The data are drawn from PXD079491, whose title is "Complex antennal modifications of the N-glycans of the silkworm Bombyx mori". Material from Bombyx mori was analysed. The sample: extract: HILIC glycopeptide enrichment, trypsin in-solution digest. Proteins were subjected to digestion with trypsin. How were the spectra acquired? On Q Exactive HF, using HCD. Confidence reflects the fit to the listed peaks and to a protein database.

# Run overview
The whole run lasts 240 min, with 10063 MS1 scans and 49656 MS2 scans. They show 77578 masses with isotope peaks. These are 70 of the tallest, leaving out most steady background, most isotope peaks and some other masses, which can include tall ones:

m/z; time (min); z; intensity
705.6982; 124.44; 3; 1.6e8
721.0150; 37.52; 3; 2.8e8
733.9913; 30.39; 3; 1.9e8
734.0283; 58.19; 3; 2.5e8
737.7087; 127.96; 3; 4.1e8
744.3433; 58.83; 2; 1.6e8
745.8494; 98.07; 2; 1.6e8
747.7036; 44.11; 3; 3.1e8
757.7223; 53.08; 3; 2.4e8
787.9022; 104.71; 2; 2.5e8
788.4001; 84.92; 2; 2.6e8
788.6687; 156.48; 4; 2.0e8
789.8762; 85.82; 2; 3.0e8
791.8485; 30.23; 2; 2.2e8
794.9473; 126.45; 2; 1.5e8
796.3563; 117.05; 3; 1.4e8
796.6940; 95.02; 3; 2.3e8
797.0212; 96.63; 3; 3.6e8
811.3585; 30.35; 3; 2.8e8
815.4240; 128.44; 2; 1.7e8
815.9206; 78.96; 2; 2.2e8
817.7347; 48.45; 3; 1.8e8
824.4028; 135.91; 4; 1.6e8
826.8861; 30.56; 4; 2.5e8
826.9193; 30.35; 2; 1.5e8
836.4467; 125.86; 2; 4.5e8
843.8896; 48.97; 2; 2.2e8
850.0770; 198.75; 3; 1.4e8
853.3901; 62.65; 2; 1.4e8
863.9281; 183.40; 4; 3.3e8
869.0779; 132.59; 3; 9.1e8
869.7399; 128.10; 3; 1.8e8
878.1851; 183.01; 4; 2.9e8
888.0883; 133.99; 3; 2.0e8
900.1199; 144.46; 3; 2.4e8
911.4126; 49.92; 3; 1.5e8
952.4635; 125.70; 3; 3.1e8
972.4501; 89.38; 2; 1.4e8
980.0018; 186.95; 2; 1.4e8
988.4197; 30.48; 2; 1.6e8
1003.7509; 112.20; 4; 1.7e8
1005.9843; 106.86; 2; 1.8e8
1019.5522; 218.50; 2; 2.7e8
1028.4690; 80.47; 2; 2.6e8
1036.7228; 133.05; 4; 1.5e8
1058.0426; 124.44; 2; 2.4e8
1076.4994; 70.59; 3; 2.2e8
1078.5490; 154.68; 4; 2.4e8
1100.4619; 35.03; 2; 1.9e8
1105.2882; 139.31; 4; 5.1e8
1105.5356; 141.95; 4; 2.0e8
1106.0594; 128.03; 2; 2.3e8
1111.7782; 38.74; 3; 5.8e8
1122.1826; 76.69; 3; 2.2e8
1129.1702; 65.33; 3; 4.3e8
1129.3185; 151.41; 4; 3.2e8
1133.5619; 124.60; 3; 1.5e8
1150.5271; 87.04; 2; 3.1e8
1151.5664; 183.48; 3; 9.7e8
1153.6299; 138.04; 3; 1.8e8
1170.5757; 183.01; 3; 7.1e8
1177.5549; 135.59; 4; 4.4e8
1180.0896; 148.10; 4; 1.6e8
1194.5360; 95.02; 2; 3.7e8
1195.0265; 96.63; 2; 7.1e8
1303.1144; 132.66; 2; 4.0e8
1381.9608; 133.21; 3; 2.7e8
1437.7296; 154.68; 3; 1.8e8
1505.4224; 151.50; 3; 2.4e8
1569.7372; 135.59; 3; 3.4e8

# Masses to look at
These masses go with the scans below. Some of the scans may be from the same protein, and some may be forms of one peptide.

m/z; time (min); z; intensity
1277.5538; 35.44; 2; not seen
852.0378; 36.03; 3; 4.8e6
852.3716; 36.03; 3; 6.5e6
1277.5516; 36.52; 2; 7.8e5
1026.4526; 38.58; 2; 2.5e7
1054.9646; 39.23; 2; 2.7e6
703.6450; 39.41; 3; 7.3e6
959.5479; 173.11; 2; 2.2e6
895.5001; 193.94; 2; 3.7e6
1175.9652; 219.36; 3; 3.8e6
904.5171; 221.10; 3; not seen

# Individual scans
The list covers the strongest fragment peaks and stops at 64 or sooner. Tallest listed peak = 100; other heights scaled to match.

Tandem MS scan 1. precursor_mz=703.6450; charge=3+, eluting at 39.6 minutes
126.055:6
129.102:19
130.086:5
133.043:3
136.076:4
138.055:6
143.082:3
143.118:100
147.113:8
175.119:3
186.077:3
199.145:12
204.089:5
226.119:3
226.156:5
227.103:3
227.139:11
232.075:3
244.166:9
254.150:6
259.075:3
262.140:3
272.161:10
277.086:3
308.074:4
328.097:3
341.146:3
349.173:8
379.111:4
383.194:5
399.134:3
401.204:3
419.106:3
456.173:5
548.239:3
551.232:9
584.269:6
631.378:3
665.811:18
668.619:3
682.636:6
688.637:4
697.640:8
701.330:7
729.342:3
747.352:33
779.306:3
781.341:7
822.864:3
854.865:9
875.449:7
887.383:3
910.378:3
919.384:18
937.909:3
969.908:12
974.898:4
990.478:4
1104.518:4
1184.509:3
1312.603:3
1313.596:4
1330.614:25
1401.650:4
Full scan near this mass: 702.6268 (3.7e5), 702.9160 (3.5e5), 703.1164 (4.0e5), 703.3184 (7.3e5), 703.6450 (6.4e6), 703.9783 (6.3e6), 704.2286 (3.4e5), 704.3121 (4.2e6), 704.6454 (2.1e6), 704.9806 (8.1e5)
Annotated peaks:
y1	147.11
y2	262.14
y3	349.17
y5	551.23
y7	747.35
y8	875.45
y9	990.48
y10	1104.52
y12	1330.61
y12++	665.81
y13	1401.65
y13++	701.33
y14++	781.34
y15++	854.87
y16++	919.38
y17++	969.91
b2	272.16
b3	401.20
b4	548.24
b6	779.31
y1-H2O	129.10
y1-NH3	130.09
y7-H2O	729.34
y12-H2O	1312.60
y12-NH3	1313.60
y15-CH4SO++	822.86
y16-CH4SO++	887.38
y16-H2O++	910.38
y17-CH4SO++	937.91
b2-H2O	254.15
b3-H2O	383.19
a1	143.12
a2	244.17
parent-H2O+++	697.64
int(KP)	226.16
int(PE)	227.10
int(C(cam)A)	232.08
int(EM(ox)-H2O)	259.08
int(EM(ox))	277.09
int(M(ox)C(cam))	308.07
int(PEN)	341.15
int(M(ox)C(cam)A)	379.11
int(PEND)	456.17
int(PENDK)	584.27
imm(C(cam))	133.04
Possible peptides:
* (cam)-LTEM(ox)C(cam)APENDKPVSDSDK [0.85]
Source protein: Odorant binding protein (fmxg2I3, C0SQ80)

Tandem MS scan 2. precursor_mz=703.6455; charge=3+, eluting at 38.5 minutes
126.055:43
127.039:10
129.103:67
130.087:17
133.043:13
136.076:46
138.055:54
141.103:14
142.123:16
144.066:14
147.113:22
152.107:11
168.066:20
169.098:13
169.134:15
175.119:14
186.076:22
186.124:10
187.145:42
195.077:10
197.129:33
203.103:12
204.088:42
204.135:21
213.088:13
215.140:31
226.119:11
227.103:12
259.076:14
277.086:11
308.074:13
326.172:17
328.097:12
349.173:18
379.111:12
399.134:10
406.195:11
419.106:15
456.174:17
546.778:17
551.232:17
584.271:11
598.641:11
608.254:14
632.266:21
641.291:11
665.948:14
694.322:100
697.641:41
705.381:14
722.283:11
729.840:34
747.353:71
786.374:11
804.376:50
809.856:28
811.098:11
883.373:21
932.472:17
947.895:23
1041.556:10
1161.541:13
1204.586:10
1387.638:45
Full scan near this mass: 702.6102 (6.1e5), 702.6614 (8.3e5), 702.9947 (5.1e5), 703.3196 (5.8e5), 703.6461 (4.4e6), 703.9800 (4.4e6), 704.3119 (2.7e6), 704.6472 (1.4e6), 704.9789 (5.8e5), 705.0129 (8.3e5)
Annotated peaks:
y1	147.11
y3	349.17
y5	608.25
y7	804.38
y8	932.47
y10	1161.54
y12	1387.64
y12++	694.32
y13++	729.84
y14++	809.86
y15++	883.37
y16++	947.90
y16+++	632.27
y17+++	665.95
b2	215.14
b6	722.28
y1-H2O	129.10
y1-NH3	130.09
b2-H2O	197.13
b3-H2O	326.17
a2	187.15
parent-H2O+++	697.64
int(AP-CO)	141.10
int(AP)	169.10
int(PE)	227.10
int(EM(ox)-H2O)	259.08
int(EM(ox))	277.09
int(M(ox)C(cam))	308.07
int(M(ox)C(cam)A)	379.11
int(PEND)	456.17
int(PENDK)	584.27
imm(C(cam))	133.04
Possible peptides:
* LTEM(ox)C(cam)APENDKPVSD(cam)SDK [0.35]
* LTEM(ox)C(cam)APENDKPVSDSD(cam)K [0.20]
* LTEM(ox)C(cam)APENDK(cam)PVSDSDK [0.15]
The peaks do not settle the modification site.
Source protein: Odorant binding protein (fmxg2I3, C0SQ80), if the peptide is right

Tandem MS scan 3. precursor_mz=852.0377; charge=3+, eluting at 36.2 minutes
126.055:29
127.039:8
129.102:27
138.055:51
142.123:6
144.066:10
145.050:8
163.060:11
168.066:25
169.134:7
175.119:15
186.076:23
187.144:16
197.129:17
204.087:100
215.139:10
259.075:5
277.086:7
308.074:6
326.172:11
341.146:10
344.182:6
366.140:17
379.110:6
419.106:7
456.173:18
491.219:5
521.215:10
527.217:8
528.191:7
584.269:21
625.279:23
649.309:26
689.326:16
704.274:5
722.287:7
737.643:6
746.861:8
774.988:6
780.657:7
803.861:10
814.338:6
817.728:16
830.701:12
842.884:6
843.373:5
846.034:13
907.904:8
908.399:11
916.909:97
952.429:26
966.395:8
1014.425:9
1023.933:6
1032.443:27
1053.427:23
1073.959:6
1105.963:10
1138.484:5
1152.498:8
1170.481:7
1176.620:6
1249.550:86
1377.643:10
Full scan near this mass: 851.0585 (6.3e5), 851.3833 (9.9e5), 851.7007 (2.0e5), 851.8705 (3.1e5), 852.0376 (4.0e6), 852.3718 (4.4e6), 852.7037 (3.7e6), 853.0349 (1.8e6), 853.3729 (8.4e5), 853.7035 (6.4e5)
Annotated peaks:
y1	175.12
y4	521.22
y5	649.31
y8	966.40
y9	1053.43
y9++	527.22
y10	1152.50
y11	1249.55
y11++	625.28
y12	1377.64
y12++	689.33
y14++	803.86
y16++	916.91
y17++	952.43
y18++	1032.44
y19++	1105.96
y19+++	737.64
y20++	1170.48
y20+++	780.66
y21+++	814.34
b2	215.14
b3	344.18
b4	491.22
b6	722.29
y16-H2O++	907.90
y16-NH3++	908.40
y18-NH3++	1023.93
y19-CH4SO++	1073.96
y20-CH4SO++	1138.48
b2-H2O	197.13
b3-H2O	326.17
b6-H2O	704.27
a2	187.14
parent-CH4SO+++	830.70
parent-H2O+++	846.03
int(EM(ox)-H2O)	259.08
int(EM(ox))	277.09
int(M(ox)C(cam))	308.07
int(PEN)	341.15
int(M(ox)C(cam)A)	379.11
int(PEND)	456.17
int(PENDK)	584.27
Possible peptides:
* LTEM(ox)C(cam)APENDKPVSDSDKGC(cam)ER [0.99]
Source protein: Odorant binding protein (fmxg2I3, C0SQ80)

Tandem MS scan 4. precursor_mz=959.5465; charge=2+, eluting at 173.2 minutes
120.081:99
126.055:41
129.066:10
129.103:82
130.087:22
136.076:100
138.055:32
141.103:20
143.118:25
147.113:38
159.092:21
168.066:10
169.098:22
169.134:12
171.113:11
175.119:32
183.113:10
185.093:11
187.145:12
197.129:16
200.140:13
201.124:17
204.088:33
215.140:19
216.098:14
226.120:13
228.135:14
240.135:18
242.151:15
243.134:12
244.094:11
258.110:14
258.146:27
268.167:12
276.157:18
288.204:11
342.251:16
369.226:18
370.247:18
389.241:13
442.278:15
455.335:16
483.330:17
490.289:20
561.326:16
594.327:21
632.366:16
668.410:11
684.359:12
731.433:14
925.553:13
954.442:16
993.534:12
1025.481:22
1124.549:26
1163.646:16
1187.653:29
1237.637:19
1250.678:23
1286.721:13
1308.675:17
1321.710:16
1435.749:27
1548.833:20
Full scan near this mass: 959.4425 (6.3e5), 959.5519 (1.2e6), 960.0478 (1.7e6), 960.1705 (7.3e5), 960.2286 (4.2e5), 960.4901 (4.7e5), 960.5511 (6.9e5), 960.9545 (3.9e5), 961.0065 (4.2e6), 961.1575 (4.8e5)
Annotated peaks:
y1	147.11
y2	276.16
y3	389.24
y4	490.29
y5	561.33
y6	632.37
y7	731.43
y9	993.53
y11	1163.65
y12	1250.68
y13	1321.71
y14	1435.75
y15	1548.83
b2	200.14
b4	370.25
b5	483.33
b7	668.41
b10	925.55
b12	1187.65
b12++	594.33
b13	1286.72
y1-H2O	129.10
y1-NH3	130.09
y2-H2O	258.15
b2-NH3	183.11
b3-NH3	240.14
a4	342.25
a5	455.34
int(AG)	129.07
int(GI-CO)	143.12
int(GI)	171.11
int(TI-CO)	187.15
int(TI-H2O)	197.13
int(TI)	215.14
int(ASG)	216.10
int(IN)	228.14
int(AGI)	242.15
int(IE)	243.13
imm(F)	120.08
Possible peptides:
* KAGIINASGLFDVAATIEK [0.99]
Source protein: Odorant binding protein (fmxg2I3, C0SQ80)

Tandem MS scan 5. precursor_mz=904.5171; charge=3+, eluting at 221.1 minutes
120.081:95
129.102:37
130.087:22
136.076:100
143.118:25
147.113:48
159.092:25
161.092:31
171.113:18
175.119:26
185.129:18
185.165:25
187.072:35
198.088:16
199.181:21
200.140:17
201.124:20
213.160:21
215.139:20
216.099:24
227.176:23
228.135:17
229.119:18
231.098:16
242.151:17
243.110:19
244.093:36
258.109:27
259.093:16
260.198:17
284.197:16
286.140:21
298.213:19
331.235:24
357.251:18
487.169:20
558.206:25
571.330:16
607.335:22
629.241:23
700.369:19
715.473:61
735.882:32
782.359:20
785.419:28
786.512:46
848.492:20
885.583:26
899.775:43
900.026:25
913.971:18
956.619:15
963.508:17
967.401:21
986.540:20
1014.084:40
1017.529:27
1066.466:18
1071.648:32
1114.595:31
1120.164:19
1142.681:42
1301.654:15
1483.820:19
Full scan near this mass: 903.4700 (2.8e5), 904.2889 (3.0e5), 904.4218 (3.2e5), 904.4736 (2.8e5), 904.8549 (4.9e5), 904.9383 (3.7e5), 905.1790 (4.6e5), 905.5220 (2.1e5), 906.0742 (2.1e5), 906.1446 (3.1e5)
Annotated peaks:
y1	147.11
y2	260.20
y3	331.24
y7	715.47
y8	786.51
y9	885.58
y10	956.62
y11	1071.65
y12	1142.68
y21++	1014.08
b2	171.11
b3	284.20
b6	571.33
b10	986.54
b11	1114.60
y1-H2O	129.10
y1-NH3	130.09
a2	143.12
int(VAG)	228.14
int(AVA)	242.15
int(ADA)	258.11
int(VAD)	286.14
int(LIA)	298.21
Possible peptides:
* IGLMGVNSTIQVADAVADAVAGTLIALK [0.99]
Source protein: Alanine--glyoxylate aminotransferase (A0A8R2LVJ8)

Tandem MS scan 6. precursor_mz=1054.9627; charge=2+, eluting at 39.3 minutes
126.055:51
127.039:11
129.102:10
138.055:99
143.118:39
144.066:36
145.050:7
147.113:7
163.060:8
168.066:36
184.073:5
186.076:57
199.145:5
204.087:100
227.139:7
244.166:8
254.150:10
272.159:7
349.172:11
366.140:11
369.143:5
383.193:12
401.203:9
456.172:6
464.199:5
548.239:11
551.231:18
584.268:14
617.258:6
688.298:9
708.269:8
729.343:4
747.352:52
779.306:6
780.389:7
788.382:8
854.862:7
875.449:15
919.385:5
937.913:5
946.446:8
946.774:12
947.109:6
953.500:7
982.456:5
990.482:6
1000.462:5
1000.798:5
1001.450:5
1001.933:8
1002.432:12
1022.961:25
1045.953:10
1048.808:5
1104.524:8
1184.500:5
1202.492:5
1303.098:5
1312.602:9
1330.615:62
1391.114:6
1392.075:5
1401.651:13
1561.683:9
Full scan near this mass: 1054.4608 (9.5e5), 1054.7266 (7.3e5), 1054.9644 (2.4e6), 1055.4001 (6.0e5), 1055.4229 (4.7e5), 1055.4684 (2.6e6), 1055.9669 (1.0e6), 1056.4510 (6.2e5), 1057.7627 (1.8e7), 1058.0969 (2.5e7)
Same neutral mass as scan 1, in a different charge state and at about the same time. The peaks in common include that scan's y7, y8, y9, y10, y12, y13, y15++ and y16++.
Annotated peaks:
y1	147.11
y3	349.17
y4	464.20
y5	551.23
y7	747.35
y8	875.45
y9	990.48
y10	1104.52
y12	1330.62
y13	1401.65
y14	1561.68
y15++	854.86
y16++	919.39
b2	272.16
b3	401.20
b4	548.24
b5	708.27
b6	779.31
y1-H2O	129.10
y7-H2O	729.34
y12-H2O	1312.60
b2-H2O	254.15
b3-H2O	383.19
a1	143.12
a2	244.17
parent-CH4SO++	1022.96
parent-H2O++	1045.95
int(PEND)	456.17
int(PENDK)	584.27
Possible peptides:
* (cam)-LTEM(ox)C(cam)APENDKPVSDSDK [0.70]
Source protein: Odorant binding protein (fmxg2I3, C0SQ80), if the peptide is right

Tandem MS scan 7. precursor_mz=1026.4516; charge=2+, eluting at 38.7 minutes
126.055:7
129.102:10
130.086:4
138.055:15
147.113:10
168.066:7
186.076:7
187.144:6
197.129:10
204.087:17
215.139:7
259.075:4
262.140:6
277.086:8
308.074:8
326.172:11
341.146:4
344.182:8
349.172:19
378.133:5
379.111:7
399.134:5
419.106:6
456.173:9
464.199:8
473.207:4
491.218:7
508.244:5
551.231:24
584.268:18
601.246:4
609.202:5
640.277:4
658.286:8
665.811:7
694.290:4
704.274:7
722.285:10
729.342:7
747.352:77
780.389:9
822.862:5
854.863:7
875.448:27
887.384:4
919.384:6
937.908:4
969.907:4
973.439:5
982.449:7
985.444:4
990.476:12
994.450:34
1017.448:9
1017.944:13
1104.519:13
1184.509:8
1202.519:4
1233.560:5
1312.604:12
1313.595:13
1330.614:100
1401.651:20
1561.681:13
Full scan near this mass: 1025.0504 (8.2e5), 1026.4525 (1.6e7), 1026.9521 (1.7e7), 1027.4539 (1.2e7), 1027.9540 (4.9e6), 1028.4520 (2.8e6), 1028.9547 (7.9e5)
Relative to scan 1, this peptide measures about 57.02 Da lighter. The peaks in common include that scan's y9, y10, y12, y12++, y13, y15++, y16++ and y17++. Shifted by that mass: scan 1's b2 to 215.14, b3 to 344.18, b4 to 491.22, b6 to 722.29.
Annotated peaks:
y1	147.11
y2	262.14
y3	349.17
y4	464.20
y5	551.23
y7	747.35
y8	875.45
y9	990.48
y10	1104.52
y11	1233.56
y12	1330.61
y12++	665.81
y13	1401.65
y14	1561.68
y15++	854.86
y16++	919.38
y17++	969.91
b2	215.14
b3	344.18
b4	491.22
b6	722.29
y1-H2O	129.10
y1-NH3	130.09
y7-H2O	729.34
y9-NH3	973.44
y12-H2O	1312.60
y12-NH3	1313.60
y15-CH4SO++	822.86
y16-CH4SO++	887.38
y17-CH4SO++	937.91
b2-H2O	197.13
b3-H2O	326.17
b4-H2O	473.21
b6-CH4SO	658.29
b6-H2O	704.27
a2	187.14
a6	694.29
parent-CH4SO++	994.45
parent-H2O++	1017.45
parent-NH3++	1017.94
int(EM(ox)-H2O)	259.08
int(EM(ox))	277.09
int(M(ox)C(cam))	308.07
int(PEN)	341.15
int(TEM(ox))	378.13
int(M(ox)C(cam)A)	379.11
int(PEND)	456.17
int(PENDK)	584.27
int(PVSDSD)	601.25
Possible peptides:
* LTEM(ox)C(cam)APENDKPVSDSDK [0.99]
Source protein: Odorant binding protein (fmxg2I3, C0SQ80)

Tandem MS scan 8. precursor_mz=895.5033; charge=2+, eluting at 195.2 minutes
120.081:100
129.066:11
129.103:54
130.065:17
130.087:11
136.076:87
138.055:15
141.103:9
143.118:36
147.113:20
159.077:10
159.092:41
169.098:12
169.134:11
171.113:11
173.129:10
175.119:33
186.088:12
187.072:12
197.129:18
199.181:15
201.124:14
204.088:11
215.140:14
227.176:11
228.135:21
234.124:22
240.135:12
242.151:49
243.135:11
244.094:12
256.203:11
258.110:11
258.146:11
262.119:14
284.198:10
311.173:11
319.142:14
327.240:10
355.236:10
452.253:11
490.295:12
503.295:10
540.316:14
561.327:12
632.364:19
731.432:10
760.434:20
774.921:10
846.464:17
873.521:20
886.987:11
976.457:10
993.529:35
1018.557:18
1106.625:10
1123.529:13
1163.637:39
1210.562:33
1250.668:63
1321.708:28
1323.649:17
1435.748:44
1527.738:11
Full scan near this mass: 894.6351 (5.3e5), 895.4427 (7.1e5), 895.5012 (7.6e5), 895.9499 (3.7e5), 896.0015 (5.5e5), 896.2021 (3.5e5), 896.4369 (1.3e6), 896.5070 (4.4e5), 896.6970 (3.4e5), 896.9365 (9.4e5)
Compared with scan 4, the neutral mass is about 128.09 Da lighter. Recurring here: scan 4's y5, y6, y7, y9, y11, y12, y13 and y14. Shifted by that mass: that scan's b5 to 355.24 (b4 here), b7 to 540.32 (b6 here).
Annotated peaks:
y1	147.11
y4	490.30
y5	561.33
y6	632.36
y7	731.43
y8	846.46
y9	993.53
y10	1106.63
y11	1163.64
y12	1250.67
y13	1321.71
y14	1435.75
y15++	774.92
b2	129.07
b3	242.15
b4	355.24
b6	540.32
y1-H2O	129.10
y1-NH3	130.09
y2-H2O	258.15
b5-NH3	452.25
a4	327.24
parent-NH3++	886.99
int(GI-CO)	143.12
int(AS)	159.08
int(GI)	171.11
int(NA)	186.09
int(TI-H2O)	197.13
int(II-CO)	199.18
int(TI)	215.14
int(II)	227.18
int(IN)	228.14
int(IE)	243.14
int(GII)	284.20
imm(F)	120.08
Possible peptides:
* AGIINASGLFDVAATIEK [0.99]
Source protein: Odorant binding protein (fmxg2I3, C0SQ80)

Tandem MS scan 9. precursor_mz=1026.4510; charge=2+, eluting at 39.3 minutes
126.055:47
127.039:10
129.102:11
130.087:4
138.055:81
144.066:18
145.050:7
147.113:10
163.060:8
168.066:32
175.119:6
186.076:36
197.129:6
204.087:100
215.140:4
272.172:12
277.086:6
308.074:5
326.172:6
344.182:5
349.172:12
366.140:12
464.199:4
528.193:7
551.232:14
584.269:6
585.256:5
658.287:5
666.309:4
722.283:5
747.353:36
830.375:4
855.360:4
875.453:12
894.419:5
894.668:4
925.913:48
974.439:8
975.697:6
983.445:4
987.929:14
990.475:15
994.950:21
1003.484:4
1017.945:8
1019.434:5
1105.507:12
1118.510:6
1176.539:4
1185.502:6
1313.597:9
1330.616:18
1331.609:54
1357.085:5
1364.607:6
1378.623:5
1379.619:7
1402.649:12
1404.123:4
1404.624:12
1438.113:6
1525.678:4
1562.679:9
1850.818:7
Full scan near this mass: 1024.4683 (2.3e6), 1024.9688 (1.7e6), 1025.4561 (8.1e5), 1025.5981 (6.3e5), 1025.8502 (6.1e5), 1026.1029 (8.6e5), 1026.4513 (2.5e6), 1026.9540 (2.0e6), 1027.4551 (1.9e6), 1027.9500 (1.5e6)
Same precursor as scan 7. Recurring here: that scan's y1, y3, y4, y5, y7, y8, y9 and y12.
Annotated peaks:
y1	147.11
y3	349.17
y4	464.20
y5	551.23
y7	747.35
y8	875.45
y9	990.48
y12	1330.62
b2	215.14
b3	344.18
b6	722.28
y1-H2O	129.10
y1-NH3	130.09
y12-NH3	1313.60
b2-H2O	197.13
b3-H2O	326.17
b6-CH4SO	658.29
parent-NH3++	1017.95
Possible peptides:
* LTEM(ox)C(cam)APENDKPVSDSDK [0.99]
Source protein: Odorant binding protein (fmxg2I3, C0SQ80)

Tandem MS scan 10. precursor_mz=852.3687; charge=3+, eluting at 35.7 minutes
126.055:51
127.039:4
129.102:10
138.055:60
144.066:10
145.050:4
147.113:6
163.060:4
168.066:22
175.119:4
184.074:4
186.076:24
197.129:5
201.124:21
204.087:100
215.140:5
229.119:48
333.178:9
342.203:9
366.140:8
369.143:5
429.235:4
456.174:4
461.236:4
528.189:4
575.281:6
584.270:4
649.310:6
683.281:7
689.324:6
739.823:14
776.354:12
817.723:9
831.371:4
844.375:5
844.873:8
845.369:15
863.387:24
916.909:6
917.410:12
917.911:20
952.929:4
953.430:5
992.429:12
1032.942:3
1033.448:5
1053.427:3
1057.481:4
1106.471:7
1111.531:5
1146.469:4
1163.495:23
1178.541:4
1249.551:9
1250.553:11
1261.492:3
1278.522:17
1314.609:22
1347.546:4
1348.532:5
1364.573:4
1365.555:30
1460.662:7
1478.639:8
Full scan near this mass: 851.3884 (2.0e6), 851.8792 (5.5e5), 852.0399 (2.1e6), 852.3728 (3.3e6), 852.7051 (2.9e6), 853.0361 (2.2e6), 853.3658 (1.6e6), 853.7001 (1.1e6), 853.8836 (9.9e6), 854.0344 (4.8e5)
Relative to scan 3, this peptide measures about 0.99 Da heavier. The peaks in common include that scan's b2, y1, y5, y9, y11 and y12++. Moved by the same mass, divided by the ion's charge: scan 3's y16++ to 917.41, y17++ to 952.93, y18++ to 1032.94, y19++ to 1106.47.
Annotated peaks:
y1	175.12
y5	649.31
y9	1053.43
y11	1249.55
y12++	689.32
y16++	917.41
y17++	952.93
y18++	1032.94
y19++	1106.47
b2	215.14
b2-H2O	197.13
y16++ isotope	917.91
y17++ isotope	953.43
y18++ isotope	1033.45
y11 isotope	1250.55
Possible peptides:
* LTEM(ox)C(cam)APEN(deam)DKPVSDSDKGC(cam)ER [0.75]
Source protein: Odorant binding protein (fmxg2I3, C0SQ80), if the peptide is right

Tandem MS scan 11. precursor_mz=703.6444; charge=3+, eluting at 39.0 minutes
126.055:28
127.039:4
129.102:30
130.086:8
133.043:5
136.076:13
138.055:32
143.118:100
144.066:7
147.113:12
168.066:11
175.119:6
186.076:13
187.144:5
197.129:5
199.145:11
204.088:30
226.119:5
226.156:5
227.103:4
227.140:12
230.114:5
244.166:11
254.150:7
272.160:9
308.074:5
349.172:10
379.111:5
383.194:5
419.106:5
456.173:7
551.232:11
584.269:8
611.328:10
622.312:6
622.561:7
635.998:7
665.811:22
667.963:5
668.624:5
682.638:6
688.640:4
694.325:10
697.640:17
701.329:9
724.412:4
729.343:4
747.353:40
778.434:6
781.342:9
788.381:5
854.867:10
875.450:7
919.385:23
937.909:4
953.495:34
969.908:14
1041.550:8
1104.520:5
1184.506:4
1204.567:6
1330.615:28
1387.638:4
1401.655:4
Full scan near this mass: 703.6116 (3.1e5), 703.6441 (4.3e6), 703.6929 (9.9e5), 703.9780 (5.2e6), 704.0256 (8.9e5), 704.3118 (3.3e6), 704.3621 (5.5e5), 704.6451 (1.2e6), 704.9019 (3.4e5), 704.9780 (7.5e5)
The same precursor as scan 1. Recurring here: that scan's y12, y12++, y13, y13++, y14++, y15++, y16++ and y17++.
Annotated peaks:
y1	147.11
y3	349.17
y5	551.23
y7	747.35
y8	875.45
y10	1104.52
y12	1330.62
y12++	665.81
y13	1401.66
y13++	701.33
y14++	781.34
y15++	854.87
y16++	919.39
y17++	969.91
b2	272.16
y1-H2O	129.10
y1-NH3	130.09
y7-H2O	729.34
y17-CH4SO++	937.91
b2-H2O	254.15
b3-H2O	383.19
a1	143.12
a2	244.17
parent-H2O+++	697.64
int(PV)	197.13
int(KP)	226.16
int(PE)	227.10
int(M(ox)C(cam))	308.07
int(M(ox)C(cam)A)	379.11
int(PEND)	456.17
int(PENDK)	584.27
imm(C(cam))	133.04
Possible peptides:
* (cam)-LTEM(ox)C(cam)APENDKPVSDSDK [0.80]
Source protein: Odorant binding protein (fmxg2I3, C0SQ80), if the peptide is right

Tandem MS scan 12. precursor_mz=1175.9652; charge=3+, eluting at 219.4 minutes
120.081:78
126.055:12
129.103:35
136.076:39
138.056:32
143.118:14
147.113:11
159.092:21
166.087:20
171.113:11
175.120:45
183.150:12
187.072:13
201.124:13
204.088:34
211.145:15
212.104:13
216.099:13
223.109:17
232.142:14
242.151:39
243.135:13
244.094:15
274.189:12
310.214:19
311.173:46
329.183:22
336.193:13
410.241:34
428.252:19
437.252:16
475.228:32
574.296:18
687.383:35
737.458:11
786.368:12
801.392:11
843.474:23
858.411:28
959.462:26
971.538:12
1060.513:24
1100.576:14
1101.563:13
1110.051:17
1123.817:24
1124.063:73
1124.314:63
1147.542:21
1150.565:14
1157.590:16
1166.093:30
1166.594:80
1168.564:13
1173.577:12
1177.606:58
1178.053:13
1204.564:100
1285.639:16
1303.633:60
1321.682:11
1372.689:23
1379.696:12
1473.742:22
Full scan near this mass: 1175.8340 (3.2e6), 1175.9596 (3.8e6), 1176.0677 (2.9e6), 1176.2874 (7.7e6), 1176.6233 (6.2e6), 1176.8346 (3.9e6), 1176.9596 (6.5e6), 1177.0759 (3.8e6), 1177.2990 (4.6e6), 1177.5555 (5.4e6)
Annotated peaks:
y1	175.12
y2	274.19
y3	437.25
y6	801.39
y7	858.41
y8	959.46
y9	1060.51
y10	1147.54
y11	1204.56
y12	1303.63
y14	1473.74
b2	242.15
b3	329.18
b4	428.25
b7	737.46
b3-H2O	311.17
b4-H2O	410.24
int(IG-CO)	143.12
int(IG)	171.11
int(PL-CO)	183.15
int(PL)	211.15
int(QS)	216.10
int(LE)	243.14
int(DQ)	244.09
int(VPL)	310.21
imm(F)	120.08
imm(Y)	136.08
Possible peptides:
* IQSVPLVIGQFLEAVDQNTGIVGSTTGSNYYVR [0.90]
Source protein: 26S proteasome regulatory subunit 6B (732870, Q1HQC6)

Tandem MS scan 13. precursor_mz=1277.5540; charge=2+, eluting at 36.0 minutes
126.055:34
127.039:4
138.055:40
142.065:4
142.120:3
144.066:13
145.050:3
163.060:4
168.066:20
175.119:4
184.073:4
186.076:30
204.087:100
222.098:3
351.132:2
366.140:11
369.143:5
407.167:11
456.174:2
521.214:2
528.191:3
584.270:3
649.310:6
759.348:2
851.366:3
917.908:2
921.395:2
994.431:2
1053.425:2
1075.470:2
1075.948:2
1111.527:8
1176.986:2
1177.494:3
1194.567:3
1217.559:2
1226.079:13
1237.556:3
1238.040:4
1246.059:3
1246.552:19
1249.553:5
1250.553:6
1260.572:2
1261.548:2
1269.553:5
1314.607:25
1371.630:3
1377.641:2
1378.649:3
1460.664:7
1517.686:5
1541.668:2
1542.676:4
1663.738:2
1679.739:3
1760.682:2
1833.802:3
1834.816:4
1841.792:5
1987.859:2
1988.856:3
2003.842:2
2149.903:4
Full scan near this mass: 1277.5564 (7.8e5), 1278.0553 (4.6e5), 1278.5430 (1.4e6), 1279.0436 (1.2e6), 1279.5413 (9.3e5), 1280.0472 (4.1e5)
Same neutral mass as scan 3, at another charge and at about the same time. Shared peaks include scan 3's y1, y4, y5, y9, y11 and y12.
Annotated peaks:
y1	175.12
y4	521.21
y5	649.31
y7	851.37
y9	1053.43
y11	1249.55
y12	1377.64
b17-CH4SO	1841.79
y11 isotope	1250.55
y12 isotope	1378.65
Possible peptides:
* LTEM(ox)C(cam)APENDKPVSDSDKGC(cam)ER [0.90]
Source protein: Odorant binding protein (fmxg2I3, C0SQ80)

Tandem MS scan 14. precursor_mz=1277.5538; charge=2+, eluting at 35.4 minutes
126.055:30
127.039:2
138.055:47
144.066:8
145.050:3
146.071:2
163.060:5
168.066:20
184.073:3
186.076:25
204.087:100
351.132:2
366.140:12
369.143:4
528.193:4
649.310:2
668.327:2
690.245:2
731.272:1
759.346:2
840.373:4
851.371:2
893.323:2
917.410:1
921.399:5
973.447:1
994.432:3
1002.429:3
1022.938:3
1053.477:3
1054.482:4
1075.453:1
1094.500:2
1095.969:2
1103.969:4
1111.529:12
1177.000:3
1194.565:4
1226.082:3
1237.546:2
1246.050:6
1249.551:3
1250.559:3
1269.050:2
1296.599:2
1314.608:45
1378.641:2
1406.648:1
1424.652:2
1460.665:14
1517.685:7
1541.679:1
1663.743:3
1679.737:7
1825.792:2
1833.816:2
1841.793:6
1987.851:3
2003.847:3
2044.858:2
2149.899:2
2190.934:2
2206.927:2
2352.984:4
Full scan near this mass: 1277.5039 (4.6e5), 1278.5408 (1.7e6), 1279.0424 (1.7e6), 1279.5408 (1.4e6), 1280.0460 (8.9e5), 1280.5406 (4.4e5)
The same precursor as scan 13. Recurring here: that scan's y5, y7 and y11.
Annotated peaks:
y5	649.31
y7	851.37
y11	1249.55
b17-CH4SO	1841.79
parent-NH3++	1269.05
y11 isotope	1250.56
Possible peptides:
* LTEM(ox)C(cam)APENDKPVSDSDKGC(cam)ER [0.60]
Source protein: Odorant binding protein (fmxg2I3, C0SQ80), if the peptide is right

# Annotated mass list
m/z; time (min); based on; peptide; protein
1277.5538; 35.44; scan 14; LTEM(ox)C(cam)APENDKPVSDSDKGC(cam)ER (uncertain); fmxg2I3, if the peptide is right
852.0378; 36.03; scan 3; LTEM(ox)C(cam)APENDKPVSDSDKGC(cam)ER; fmxg2I3
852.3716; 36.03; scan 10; LTEM(ox)C(cam)APEN(deam)DKPVSDSDKGC(cam)ER (uncertain); fmxg2I3, if the peptide is right
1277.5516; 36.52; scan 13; LTEM(ox)C(cam)APENDKPVSDSDKGC(cam)ER; fmxg2I3
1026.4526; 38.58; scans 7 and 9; LTEM(ox)C(cam)APENDKPVSDSDK; fmxg2I3
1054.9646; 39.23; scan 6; (cam)-LTEM(ox)C(cam)APENDKPVSDSDK (uncertain); fmxg2I3, if the peptide is right
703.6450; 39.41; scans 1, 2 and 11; (cam)-LTEM(ox)C(cam)APENDKPVSDSDK; fmxg2I3
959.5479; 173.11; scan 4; KAGIINASGLFDVAATIEK; fmxg2I3
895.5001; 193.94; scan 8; AGIINASGLFDVAATIEK; fmxg2I3
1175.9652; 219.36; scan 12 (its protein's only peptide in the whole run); IQSVPLVIGQFLEAVDQNTGIVGSTTGSNYYVR; 26S proteasome regulatory subunit 6B (Q1HQC6) (rests on one peptide)
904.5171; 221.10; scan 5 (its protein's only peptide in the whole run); IGLMGVNSTIQVADAVADAVAGTLIALK; Alanine--glyoxylate aminotransferase (A0A8R2LVJ8) (rests on one peptide)

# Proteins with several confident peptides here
- Scans 1, 3, 4, 7, 8, 9 and 13: 4 peptides of Odorant binding protein (fmxg2I3, C0SQ80). These scans cover residues 74-92 and 109-130 of its 150 residues. Scans 2, 6, 10, 11 and 14 may belong here too.